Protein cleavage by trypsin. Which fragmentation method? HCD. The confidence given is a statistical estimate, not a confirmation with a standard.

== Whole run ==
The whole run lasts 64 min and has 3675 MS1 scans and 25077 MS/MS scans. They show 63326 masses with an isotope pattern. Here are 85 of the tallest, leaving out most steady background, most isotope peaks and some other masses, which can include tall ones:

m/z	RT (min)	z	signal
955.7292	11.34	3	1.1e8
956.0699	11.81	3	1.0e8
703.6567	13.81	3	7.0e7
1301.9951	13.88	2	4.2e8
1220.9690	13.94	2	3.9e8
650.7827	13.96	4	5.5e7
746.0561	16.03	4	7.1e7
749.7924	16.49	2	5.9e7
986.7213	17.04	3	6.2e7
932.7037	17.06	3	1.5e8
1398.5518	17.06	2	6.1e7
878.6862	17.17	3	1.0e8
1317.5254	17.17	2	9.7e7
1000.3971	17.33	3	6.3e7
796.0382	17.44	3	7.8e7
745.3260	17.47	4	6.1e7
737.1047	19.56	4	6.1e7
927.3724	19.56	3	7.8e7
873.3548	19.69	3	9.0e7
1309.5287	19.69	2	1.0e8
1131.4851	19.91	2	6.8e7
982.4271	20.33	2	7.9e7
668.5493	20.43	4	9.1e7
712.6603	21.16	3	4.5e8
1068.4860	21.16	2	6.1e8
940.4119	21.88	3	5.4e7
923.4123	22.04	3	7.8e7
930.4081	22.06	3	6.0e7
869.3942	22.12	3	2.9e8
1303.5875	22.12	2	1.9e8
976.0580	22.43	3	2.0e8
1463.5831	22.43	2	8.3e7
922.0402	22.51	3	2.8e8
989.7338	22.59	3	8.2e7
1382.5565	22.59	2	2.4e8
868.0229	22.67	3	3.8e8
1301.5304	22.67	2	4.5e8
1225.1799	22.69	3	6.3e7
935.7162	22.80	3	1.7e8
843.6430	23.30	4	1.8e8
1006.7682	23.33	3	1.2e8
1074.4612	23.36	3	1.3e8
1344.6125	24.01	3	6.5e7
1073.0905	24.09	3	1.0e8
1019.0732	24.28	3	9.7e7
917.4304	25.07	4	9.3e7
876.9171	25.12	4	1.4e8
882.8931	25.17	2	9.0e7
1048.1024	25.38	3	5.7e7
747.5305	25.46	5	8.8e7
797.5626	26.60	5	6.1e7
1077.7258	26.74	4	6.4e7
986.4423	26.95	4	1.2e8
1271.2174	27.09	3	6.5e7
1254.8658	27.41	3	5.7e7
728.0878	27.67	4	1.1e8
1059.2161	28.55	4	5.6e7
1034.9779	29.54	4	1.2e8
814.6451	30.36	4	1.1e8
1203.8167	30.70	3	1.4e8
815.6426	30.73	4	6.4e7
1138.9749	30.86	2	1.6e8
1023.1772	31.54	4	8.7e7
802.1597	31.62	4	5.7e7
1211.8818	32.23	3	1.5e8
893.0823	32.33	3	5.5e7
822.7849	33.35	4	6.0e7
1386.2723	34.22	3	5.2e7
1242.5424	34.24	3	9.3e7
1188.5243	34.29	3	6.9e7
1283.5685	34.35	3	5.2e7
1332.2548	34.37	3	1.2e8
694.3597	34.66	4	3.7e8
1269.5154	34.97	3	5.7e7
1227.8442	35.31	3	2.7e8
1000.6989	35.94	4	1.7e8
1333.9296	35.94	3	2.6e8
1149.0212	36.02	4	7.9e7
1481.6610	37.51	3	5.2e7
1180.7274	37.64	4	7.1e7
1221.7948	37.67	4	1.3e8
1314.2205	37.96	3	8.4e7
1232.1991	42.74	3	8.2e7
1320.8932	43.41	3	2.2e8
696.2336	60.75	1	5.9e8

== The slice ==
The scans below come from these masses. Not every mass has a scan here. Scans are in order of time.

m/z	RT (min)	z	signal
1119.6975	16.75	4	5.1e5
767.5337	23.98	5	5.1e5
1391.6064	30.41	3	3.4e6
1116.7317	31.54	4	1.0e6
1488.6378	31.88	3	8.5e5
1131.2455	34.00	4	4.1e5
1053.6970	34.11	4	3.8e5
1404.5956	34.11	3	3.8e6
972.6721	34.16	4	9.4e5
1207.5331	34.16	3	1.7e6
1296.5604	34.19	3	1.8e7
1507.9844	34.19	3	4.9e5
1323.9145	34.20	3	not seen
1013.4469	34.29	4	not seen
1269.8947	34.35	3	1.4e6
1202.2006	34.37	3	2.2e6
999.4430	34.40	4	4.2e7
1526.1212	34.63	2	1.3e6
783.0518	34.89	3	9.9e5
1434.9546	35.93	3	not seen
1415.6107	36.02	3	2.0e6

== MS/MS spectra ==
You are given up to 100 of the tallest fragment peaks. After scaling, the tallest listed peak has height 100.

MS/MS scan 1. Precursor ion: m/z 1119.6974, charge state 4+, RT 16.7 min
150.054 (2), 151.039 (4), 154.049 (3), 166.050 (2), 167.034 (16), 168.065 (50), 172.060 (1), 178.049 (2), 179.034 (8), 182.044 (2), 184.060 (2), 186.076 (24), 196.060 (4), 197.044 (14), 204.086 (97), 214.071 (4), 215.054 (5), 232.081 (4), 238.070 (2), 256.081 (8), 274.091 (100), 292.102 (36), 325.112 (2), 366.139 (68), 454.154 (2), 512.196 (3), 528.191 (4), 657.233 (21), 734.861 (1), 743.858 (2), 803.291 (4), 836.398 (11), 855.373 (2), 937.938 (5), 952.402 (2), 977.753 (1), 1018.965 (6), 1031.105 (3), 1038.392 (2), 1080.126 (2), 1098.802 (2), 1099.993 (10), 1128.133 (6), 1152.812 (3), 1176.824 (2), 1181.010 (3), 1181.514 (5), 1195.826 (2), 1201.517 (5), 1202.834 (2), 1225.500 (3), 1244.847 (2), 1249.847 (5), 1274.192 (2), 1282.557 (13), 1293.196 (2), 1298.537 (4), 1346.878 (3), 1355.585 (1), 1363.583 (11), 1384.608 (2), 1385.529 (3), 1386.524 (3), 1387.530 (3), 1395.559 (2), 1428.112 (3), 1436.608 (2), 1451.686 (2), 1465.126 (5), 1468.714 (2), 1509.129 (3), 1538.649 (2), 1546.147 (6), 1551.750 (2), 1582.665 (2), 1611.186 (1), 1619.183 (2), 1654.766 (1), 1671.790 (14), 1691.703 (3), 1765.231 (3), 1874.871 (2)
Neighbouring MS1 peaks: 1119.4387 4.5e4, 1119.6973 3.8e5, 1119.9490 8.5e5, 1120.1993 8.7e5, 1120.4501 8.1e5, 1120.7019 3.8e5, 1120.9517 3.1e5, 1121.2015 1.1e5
Fragment assignments: no assignments
Leading candidate: unknown

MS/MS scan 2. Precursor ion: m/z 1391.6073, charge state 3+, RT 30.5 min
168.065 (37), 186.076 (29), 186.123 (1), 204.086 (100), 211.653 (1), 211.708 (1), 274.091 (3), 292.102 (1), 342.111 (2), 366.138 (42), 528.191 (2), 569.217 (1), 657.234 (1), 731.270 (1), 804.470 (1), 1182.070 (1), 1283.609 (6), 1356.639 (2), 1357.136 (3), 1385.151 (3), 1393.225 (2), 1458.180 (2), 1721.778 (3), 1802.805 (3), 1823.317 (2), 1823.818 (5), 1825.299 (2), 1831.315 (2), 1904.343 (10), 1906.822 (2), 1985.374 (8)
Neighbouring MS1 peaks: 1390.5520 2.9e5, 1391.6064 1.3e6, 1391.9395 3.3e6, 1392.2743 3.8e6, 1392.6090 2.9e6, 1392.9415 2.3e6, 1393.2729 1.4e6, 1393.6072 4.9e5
Fragment assignments: no assignments
Leading candidate: no confident match

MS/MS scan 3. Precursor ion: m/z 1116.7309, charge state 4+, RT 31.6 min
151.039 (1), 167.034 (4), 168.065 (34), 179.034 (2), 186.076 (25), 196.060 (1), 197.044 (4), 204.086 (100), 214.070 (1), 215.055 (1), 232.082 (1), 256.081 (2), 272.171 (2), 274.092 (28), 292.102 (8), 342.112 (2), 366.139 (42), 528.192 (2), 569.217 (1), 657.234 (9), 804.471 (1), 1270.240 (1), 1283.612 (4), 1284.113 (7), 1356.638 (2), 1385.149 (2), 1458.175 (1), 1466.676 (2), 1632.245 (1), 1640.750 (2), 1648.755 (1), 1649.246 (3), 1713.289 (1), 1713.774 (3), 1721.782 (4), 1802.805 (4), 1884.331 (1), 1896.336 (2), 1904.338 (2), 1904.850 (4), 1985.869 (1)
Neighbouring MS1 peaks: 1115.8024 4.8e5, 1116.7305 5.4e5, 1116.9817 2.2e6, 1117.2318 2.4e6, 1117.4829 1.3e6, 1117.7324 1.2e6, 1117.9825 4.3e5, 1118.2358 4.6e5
Fragment assignments: no assignments
Leading candidate: unknown

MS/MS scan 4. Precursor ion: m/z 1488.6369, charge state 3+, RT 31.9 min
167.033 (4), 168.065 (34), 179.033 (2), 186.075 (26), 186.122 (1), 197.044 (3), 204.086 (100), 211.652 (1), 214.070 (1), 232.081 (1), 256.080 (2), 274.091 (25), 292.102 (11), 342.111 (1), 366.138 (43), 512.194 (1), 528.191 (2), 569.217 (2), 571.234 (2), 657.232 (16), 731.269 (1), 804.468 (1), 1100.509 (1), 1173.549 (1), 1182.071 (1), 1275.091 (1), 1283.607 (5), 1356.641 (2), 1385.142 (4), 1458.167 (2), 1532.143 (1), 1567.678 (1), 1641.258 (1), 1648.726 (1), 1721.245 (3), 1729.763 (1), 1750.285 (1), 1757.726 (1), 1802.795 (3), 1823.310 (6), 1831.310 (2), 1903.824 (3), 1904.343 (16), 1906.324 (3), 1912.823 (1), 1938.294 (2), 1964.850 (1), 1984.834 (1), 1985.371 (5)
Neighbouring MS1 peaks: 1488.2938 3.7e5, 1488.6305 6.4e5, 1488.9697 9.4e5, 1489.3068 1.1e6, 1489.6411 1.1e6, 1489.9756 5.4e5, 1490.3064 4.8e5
Fragment assignments: no assignments
Leading candidate: not identified

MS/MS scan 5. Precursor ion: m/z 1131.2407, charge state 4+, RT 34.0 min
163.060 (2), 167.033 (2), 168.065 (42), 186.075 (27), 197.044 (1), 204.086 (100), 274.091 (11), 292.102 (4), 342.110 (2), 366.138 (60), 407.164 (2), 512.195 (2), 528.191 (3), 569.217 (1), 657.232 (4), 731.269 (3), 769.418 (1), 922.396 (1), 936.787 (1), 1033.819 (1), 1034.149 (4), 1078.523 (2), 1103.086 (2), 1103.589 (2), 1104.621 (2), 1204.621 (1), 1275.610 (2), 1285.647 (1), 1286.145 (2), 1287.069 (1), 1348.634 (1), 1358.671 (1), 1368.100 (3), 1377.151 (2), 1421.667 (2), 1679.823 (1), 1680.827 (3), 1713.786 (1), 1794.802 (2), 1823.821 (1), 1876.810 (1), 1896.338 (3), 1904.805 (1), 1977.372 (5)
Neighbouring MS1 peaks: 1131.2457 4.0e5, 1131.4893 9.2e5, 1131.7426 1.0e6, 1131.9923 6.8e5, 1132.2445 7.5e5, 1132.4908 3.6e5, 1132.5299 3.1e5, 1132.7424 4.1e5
Fragment assignments: no assignments
Leading candidate: no reliable match

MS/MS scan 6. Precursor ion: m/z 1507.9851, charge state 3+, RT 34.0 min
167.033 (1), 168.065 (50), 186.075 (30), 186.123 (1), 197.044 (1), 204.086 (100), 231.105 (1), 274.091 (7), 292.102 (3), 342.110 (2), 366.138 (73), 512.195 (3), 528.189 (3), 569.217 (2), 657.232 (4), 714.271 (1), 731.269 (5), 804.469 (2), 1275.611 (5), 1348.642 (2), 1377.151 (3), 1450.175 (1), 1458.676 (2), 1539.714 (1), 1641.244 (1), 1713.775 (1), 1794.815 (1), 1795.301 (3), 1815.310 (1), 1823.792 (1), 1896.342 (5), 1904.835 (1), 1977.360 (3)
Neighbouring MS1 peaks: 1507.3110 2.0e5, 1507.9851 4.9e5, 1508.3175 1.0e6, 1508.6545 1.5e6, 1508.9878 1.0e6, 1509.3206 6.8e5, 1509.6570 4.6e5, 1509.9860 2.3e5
Fragment assignments: no assignments
Leading candidate: none found

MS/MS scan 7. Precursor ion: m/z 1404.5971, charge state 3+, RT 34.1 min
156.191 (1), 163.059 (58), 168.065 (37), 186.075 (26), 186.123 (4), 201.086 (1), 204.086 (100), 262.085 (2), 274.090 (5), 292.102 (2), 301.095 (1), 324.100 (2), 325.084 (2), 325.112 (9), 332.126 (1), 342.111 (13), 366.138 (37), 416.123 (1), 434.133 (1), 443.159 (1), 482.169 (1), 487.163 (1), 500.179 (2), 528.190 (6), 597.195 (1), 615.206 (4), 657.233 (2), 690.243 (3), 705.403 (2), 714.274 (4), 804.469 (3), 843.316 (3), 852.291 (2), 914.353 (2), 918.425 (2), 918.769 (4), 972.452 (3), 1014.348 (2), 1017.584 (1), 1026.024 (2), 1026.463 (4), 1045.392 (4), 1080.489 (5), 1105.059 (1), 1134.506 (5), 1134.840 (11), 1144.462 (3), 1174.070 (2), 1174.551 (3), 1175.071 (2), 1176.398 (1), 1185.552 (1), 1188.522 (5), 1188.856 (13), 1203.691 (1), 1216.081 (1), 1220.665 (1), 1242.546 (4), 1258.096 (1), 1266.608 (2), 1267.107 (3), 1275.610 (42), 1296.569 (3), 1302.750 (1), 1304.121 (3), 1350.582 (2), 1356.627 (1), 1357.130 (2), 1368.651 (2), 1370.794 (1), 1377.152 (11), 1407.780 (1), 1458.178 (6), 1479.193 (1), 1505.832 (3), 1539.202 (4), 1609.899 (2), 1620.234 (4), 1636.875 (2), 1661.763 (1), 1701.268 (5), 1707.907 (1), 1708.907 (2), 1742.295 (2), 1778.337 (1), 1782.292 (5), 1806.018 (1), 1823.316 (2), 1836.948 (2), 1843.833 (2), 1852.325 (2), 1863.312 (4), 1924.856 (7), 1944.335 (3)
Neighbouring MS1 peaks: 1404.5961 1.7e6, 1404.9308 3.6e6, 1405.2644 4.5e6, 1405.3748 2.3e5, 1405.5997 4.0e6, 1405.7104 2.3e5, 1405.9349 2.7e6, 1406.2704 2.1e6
Fragment assignments:
342.11,y2 +C[Carbamidomethyl]Y
443.16,y3 +T
500.18,y4 +G
615.21,y5 +D
714.27,y6 +V
843.32,y7 +E
914.35,y8 +A
1045.39,y9 +M
1144.46,y10 +V
705.40,b7
804.47,b8 +V
1017.58,b10 +NV
1203.69,b12 +SV
1302.75,b13 +V
324.10,y2-H2O
482.17,y4-H2O
597.20,y5-H2O
168.07,oxonium HexNAc-2H2O
186.08,oxonium HexNAc-H2O
204.09,oxonium HexNAc
366.14,oxonium HexHexNAc
528.19,oxonium Hex2HexNAc
972.45,Y3+++
1026.46,Y4+++
1080.49,Y5+++
1174.07,Y0++
1275.61,Y1++
1377.15,Y2++
1458.18,Y3++
1539.20,Y4++
1620.23,Y5++
186.12,internal GK
201.09,internal AE
262.09,internal TC[Carbamidomethyl]
332.13,internal MAE
434.13,internal DGTC[Carbamidomethyl]
Leading candidate: LAGKPTHVNVSVVMAEVDGTC[Carbamidomethyl]Y, glycosylated (about 1865 Da of glycan, composition uncertain) (90%)

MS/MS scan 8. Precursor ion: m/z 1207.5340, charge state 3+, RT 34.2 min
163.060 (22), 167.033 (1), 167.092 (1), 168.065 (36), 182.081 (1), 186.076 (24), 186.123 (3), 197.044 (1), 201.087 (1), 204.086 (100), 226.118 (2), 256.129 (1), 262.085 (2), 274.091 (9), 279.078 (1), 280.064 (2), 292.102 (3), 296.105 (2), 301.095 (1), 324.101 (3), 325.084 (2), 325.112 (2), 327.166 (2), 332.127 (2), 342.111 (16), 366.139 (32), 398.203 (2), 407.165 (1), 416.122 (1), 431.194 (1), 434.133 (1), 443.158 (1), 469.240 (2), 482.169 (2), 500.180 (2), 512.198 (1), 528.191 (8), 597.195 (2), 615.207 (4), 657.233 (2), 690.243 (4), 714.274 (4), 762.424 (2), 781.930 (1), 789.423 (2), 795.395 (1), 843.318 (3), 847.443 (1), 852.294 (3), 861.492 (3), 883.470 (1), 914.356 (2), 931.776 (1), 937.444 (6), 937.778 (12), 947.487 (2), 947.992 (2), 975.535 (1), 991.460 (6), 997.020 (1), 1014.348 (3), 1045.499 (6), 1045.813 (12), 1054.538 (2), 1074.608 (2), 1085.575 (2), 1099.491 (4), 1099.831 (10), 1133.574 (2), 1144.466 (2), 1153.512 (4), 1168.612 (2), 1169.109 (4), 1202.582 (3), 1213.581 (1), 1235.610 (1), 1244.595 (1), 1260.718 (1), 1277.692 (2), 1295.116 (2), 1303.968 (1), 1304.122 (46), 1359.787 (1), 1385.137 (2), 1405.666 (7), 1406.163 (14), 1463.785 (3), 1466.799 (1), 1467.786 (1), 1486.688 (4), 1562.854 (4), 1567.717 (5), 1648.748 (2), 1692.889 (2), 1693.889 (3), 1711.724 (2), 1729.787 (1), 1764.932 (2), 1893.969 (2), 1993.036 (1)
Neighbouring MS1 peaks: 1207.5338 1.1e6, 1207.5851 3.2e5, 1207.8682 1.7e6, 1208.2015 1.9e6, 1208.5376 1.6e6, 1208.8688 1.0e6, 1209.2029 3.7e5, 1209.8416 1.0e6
Fragment assignments: no assignments
Leading candidate: none found

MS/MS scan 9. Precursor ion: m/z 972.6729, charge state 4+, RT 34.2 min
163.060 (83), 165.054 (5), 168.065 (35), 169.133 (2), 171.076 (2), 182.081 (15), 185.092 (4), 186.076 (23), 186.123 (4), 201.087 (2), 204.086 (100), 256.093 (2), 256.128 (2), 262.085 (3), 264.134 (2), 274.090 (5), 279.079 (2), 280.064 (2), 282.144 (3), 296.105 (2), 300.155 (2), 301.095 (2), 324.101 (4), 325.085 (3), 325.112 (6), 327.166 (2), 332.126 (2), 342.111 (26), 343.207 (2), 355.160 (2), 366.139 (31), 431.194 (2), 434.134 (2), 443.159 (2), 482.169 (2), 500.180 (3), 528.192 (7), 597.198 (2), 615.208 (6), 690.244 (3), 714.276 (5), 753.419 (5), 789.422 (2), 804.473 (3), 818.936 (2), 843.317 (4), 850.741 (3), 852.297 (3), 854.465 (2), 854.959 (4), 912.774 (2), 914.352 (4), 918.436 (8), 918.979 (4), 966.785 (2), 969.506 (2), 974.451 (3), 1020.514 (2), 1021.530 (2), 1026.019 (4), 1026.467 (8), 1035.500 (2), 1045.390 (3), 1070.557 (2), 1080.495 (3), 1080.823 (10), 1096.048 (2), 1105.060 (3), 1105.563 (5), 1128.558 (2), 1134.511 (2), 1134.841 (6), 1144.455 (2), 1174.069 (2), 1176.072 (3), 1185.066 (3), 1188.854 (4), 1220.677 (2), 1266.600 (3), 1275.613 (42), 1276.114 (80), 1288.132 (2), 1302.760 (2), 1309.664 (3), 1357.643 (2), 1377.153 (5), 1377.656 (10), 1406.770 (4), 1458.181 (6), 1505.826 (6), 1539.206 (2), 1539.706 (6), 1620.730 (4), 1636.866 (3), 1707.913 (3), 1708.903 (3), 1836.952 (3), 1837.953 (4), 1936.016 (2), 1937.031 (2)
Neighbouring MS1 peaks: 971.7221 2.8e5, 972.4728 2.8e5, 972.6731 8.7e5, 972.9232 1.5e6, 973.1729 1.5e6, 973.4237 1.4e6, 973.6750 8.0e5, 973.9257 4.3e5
Fragment assignments:
182.08,y1 +Y
342.11,y2 +C[Carbamidomethyl]
443.16,y3 +T
500.18,y4 +G
615.21,y5 +D
714.28,y6 +V
843.32,y7 +E
914.35,y8 +A
1045.39,y9 +M
1144.46,y10 +V
804.47,b8
1302.76,b13
324.10,y2-H2O
482.17,y4-H2O
597.20,y5-H2O
168.07,oxonium HexNAc-2H2O
186.08,oxonium HexNAc-H2O
204.09,oxonium HexNAc
366.14,oxonium HexHexNAc
528.19,oxonium Hex2HexNAc
850.74,Y1+++
918.44,Y2+++
1026.47,Y4+++
1080.50,Y5+++
1174.07,Y0++
1275.61,Y1++
1377.15,Y2++
1458.18,Y3++
1539.21,Y4++
186.12,internal GK
201.09,internal AE
262.09,internal TC[Carbamidomethyl]
282.14,internal AEV-H2O
300.16,internal AEV
332.13,internal MAE
431.19,internal VMAE
434.13,internal DGTC[Carbamidomethyl]
1080.82,Y5+++ iso1
1276.11,Y1++ iso1
1377.66,Y2++ iso1
1539.71,Y4++ iso1
Leading candidate: LAGKPTHVN[Glycan:HexNAc2Hex7]VSVVMAEVDGTC[Carbamidomethyl]Y (90%)

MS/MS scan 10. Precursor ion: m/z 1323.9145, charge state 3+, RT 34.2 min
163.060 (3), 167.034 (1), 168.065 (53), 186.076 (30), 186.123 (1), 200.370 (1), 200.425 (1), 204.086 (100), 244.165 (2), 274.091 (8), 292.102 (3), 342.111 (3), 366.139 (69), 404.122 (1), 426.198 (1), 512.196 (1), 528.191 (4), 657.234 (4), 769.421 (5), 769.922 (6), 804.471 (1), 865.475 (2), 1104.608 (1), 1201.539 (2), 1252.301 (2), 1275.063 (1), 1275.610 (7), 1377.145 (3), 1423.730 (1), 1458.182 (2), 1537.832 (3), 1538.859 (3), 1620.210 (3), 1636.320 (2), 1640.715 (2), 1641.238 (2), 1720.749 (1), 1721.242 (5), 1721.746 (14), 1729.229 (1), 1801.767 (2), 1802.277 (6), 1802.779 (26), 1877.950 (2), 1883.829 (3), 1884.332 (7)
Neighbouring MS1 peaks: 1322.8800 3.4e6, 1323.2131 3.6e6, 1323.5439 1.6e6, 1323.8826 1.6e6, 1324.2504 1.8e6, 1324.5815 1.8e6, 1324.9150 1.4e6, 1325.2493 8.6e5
Fragment assignments: no assignments
Leading candidate: no peptide assigned

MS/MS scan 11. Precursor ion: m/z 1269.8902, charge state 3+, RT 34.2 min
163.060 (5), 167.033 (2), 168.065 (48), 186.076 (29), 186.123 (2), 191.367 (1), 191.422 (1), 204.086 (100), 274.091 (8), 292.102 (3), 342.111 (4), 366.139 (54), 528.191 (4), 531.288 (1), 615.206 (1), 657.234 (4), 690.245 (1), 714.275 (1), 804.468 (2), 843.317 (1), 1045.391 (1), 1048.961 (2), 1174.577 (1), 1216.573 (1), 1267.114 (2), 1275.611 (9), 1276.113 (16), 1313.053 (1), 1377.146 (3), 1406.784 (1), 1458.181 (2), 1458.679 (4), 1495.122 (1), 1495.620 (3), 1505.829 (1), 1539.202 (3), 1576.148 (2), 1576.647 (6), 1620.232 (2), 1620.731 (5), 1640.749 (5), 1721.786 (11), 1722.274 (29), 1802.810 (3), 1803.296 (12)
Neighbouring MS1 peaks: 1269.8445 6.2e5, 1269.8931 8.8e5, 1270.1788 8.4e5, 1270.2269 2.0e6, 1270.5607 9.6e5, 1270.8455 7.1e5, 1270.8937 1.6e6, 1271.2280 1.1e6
Fragment assignments:
342.11,y2 +C[Carbamidomethyl]Y
615.21,y5 +DGT
714.28,y6 +V
843.32,y7 +E
1045.39,y9 +MA
804.47,b8
168.07,oxonium HexNAc-2H2O
186.08,oxonium HexNAc-H2O
204.09,oxonium HexNAc
366.14,oxonium HexHexNAc
528.19,oxonium Hex2HexNAc
1275.61,Y1++
1377.15,Y2++
1458.18,Y3++
1539.20,Y4++
1620.23,Y5++
186.12,internal GK
1276.11,Y1++ iso1
1458.68,Y3++ iso1
1620.73,Y5++ iso1
Leading candidate: LAGKPTHVNVSVVMAEVDGTC[Carbamidomethyl]Y with an N-glycan of about 1461 Da, composition not settled (90%)

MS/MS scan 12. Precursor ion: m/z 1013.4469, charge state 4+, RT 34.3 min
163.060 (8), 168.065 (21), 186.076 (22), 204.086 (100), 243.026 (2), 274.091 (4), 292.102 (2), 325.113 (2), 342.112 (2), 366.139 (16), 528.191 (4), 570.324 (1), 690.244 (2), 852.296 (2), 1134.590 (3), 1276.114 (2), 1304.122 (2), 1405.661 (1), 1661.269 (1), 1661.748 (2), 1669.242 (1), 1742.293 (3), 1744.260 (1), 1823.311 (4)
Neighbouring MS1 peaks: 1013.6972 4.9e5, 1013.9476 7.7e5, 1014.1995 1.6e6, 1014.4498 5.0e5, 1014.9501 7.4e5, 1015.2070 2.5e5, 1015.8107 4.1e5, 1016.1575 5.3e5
Fragment assignments: no assignments
Leading candidate: unknown

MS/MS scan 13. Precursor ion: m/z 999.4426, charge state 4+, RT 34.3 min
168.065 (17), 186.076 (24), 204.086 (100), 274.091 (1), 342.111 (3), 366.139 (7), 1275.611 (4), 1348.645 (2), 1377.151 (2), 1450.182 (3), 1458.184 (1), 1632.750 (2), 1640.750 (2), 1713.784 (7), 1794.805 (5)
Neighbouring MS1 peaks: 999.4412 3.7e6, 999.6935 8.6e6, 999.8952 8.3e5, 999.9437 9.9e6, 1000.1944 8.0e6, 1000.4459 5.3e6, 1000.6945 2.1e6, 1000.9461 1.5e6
Fragment assignments: no assignments
Leading candidate: none found

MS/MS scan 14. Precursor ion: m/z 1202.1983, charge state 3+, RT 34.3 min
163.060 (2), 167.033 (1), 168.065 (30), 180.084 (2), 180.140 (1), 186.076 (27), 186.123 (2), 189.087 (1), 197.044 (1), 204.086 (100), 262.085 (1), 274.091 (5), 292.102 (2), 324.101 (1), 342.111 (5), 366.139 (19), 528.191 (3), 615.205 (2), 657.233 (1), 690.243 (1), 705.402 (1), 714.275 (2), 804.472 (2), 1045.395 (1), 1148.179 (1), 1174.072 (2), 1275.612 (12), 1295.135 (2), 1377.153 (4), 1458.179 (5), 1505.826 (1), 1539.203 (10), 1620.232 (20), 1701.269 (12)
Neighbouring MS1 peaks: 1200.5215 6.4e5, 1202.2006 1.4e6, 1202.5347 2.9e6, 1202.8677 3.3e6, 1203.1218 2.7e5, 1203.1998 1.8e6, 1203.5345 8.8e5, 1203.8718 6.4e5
Fragment assignments:
342.11,y2 +C[Carbamidomethyl]Y
615.21,y5 +DGT
714.28,y6 +V
1045.40,y9 +MAE
705.40,b7
804.47,b8 +V
324.10,y2-H2O
168.07,oxonium HexNAc-2H2O
186.08,oxonium HexNAc-H2O
204.09,oxonium HexNAc
366.14,oxonium HexHexNAc
528.19,oxonium Hex2HexNAc
1174.07,Y0++
1275.61,Y1++
1377.15,Y2++
1458.18,Y3++
1539.20,Y4++
1620.23,Y5++
186.12,internal GK
262.09,internal TC[Carbamidomethyl]
Leading candidate: LAGKPTHVNVSVVMAEVDGTC[Carbamidomethyl]Y plus an N-glycan near 1257 Da; its composition is open (90%)

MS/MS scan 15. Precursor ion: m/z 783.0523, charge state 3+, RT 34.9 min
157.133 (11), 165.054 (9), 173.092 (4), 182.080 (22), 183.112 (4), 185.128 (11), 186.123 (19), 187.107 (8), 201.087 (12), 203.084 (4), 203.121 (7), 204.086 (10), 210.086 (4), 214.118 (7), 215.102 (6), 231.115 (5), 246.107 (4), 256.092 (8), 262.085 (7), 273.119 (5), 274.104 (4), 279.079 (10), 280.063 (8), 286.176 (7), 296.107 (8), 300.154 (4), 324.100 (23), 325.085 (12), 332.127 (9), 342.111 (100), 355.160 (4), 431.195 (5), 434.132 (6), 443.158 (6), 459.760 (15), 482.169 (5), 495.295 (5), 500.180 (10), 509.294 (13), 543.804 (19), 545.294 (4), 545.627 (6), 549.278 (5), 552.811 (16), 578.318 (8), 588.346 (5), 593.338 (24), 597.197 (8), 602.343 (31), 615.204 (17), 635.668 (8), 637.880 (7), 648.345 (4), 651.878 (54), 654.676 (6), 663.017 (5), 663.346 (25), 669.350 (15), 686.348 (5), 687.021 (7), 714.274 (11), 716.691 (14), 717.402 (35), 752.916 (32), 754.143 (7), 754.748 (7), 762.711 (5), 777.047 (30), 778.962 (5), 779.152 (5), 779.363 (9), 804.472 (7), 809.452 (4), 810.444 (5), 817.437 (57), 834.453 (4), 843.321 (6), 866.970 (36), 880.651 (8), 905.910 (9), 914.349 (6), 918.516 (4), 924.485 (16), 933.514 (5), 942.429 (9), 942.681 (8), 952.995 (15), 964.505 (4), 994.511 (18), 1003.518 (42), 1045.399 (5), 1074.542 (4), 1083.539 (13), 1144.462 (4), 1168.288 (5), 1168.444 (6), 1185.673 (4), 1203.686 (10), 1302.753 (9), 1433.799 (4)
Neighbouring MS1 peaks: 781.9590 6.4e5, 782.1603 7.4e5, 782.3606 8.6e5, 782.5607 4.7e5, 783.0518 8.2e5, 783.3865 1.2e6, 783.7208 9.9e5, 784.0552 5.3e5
Fragment assignments:
182.08,y1 +Y
342.11,y2 +C[Carbamidomethyl]
443.16,y3 +T
500.18,y4 +G
615.20,y5 +D
714.27,y6 +V
843.32,y7 +E
914.35,y8 +A
1045.40,y9 +M
1144.46,y10 +V
185.13,b2 +LA
804.47,b8
918.52,b9 +N
459.76,b9++
509.29,b10++ +V
552.81,b11++ +S
1203.69,b12 +V
602.34,b12++
1302.75,b13 +V
651.88,b13++
1433.80,b14 +M
717.40,b14++
752.92,b15++ +A
817.44,b16++ +E
866.97,b17++ +V
924.49,b18++ +D
953.00,b19++ +G
1003.52,b20++ +T
1083.54,b21++ +C[Carbamidomethyl]
324.10,y2-H2O
482.17,y4-H2O
597.20,y5-H2O
543.80,b11-H2O++
1185.67,b12-H2O
593.34,b12-H2O++
994.51,b20-H2O++
157.13,a2
777.05,parent-H2O+++
173.09,internal AE-CO
186.12,internal GK
187.11,internal VS
201.09,internal AE
203.08,internal MA
203.12,internal VM-CO
214.12,internal VN
215.10,internal VD
231.12,internal VM
256.09,internal DGT-H2O
262.09,internal TC[Carbamidomethyl]
274.10,internal DGT
286.18,internal VSV
300.15,internal AEV
332.13,internal MAE
431.20,internal VMAE
434.13,internal DGTC[Carbamidomethyl]
549.28,internal PTHVN
648.35,internal PTHVNV
Leading candidate: LAGKPTHVNVSVVMAEVDGTC[Carbamidomethyl]Y (99%)

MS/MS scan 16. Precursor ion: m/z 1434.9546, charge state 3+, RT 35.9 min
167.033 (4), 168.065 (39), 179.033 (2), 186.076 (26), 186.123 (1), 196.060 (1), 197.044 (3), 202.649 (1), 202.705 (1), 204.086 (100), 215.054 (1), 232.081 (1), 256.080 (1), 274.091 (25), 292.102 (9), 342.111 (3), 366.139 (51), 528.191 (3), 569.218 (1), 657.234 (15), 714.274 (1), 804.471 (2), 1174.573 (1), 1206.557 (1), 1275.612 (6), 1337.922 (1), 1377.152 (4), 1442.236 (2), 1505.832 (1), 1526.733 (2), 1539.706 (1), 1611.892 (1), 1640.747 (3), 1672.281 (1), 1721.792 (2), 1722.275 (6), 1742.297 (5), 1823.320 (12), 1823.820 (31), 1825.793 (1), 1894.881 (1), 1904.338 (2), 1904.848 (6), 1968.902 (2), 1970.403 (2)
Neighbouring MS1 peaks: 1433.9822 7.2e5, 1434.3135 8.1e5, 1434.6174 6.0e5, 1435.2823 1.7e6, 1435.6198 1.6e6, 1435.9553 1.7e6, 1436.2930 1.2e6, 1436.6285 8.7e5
Fragment assignments: no assignments
Leading candidate: no confident match

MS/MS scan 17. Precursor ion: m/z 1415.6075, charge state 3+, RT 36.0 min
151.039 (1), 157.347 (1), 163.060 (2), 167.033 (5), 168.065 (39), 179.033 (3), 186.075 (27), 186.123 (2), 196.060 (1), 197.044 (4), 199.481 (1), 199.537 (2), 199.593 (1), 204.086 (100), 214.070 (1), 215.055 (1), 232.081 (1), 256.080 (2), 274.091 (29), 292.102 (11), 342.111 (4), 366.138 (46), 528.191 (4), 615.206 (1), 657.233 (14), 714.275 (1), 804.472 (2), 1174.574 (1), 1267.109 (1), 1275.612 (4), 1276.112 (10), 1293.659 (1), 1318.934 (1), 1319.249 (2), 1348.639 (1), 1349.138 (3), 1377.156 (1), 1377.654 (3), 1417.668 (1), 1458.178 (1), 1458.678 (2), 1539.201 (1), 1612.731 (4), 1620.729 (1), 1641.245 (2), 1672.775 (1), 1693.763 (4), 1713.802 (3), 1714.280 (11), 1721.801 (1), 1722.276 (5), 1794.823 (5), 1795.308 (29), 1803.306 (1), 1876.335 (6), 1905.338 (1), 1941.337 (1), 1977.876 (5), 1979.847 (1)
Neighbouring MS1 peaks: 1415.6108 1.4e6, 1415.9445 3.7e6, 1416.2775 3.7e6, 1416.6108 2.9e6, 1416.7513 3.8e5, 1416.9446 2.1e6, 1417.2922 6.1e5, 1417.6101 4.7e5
Fragment assignments:
342.11,y2 +C[Carbamidomethyl]Y
615.21,y5 +DGT
714.28,y6 +V
804.47,b8
168.07,oxonium HexNAc-2H2O
186.08,oxonium HexNAc-H2O
204.09,oxonium HexNAc
274.09,oxonium NeuAc-H2O
292.10,oxonium NeuAc
366.14,oxonium HexHexNAc
528.19,oxonium Hex2HexNAc
657.23,oxonium HexHexNAcNeuAc
1275.61,Y1++
1348.64,Y1+Fuc++
1377.16,Y2++
1458.18,Y3++
1539.20,Y4++
186.12,internal GK
1276.11,Y1++ iso1
1349.14,Y1+Fuc++ iso1
1377.65,Y2++ iso1
1458.68,Y3++ iso1
Leading candidate: LAGKPTHVN[Glycan:HexNAc4Hex4Fuc1NeuAc1]VSVVMAEVDGTC[Carbamidomethyl]Y (90%)

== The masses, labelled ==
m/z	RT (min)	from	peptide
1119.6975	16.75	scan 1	unassigned
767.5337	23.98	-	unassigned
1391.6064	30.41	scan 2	unassigned
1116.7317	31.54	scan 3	unassigned
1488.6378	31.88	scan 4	unassigned
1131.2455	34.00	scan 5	unassigned
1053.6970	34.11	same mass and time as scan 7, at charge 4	LAGKPTHVNVSVVMAEVDGTC[Carbamidomethyl]Y, glycosylated (about 1865 Da of glycan, composition uncertain)
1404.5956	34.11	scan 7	LAGKPTHVNVSVVMAEVDGTC[Carbamidomethyl]Y carrying about 1865 Da of N-glycan of unsettled composition
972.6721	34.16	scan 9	LAGKPTHVN[Glycan:HexNAc2Hex7]VSVVMAEVDGTC[Carbamidomethyl]Y
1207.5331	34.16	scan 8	unassigned
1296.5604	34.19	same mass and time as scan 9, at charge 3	LAGKPTHVN[Glycan:HexNAc2Hex7]VSVVMAEVDGTC[Carbamidomethyl]Y
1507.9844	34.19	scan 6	unassigned
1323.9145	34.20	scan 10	unassigned
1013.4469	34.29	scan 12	unassigned
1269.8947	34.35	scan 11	LAGKPTHVNVSVVMAEVDGTC[Carbamidomethyl]Y carrying about 1461 Da of N-glycan of unsettled composition
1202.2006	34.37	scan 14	LAGKPTHVNVSVVMAEVDGTC[Carbamidomethyl]Y with an N-glycan of about 1257 Da, composition not settled
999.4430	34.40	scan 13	unassigned
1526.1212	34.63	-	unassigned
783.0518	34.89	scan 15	LAGKPTHVNVSVVMAEVDGTC[Carbamidomethyl]Y
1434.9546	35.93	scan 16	unassigned
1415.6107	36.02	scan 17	LAGKPTHVN[Glycan:HexNAc4Hex4Fuc1NeuAc1]VSVVMAEVDGTC[Carbamidomethyl]Y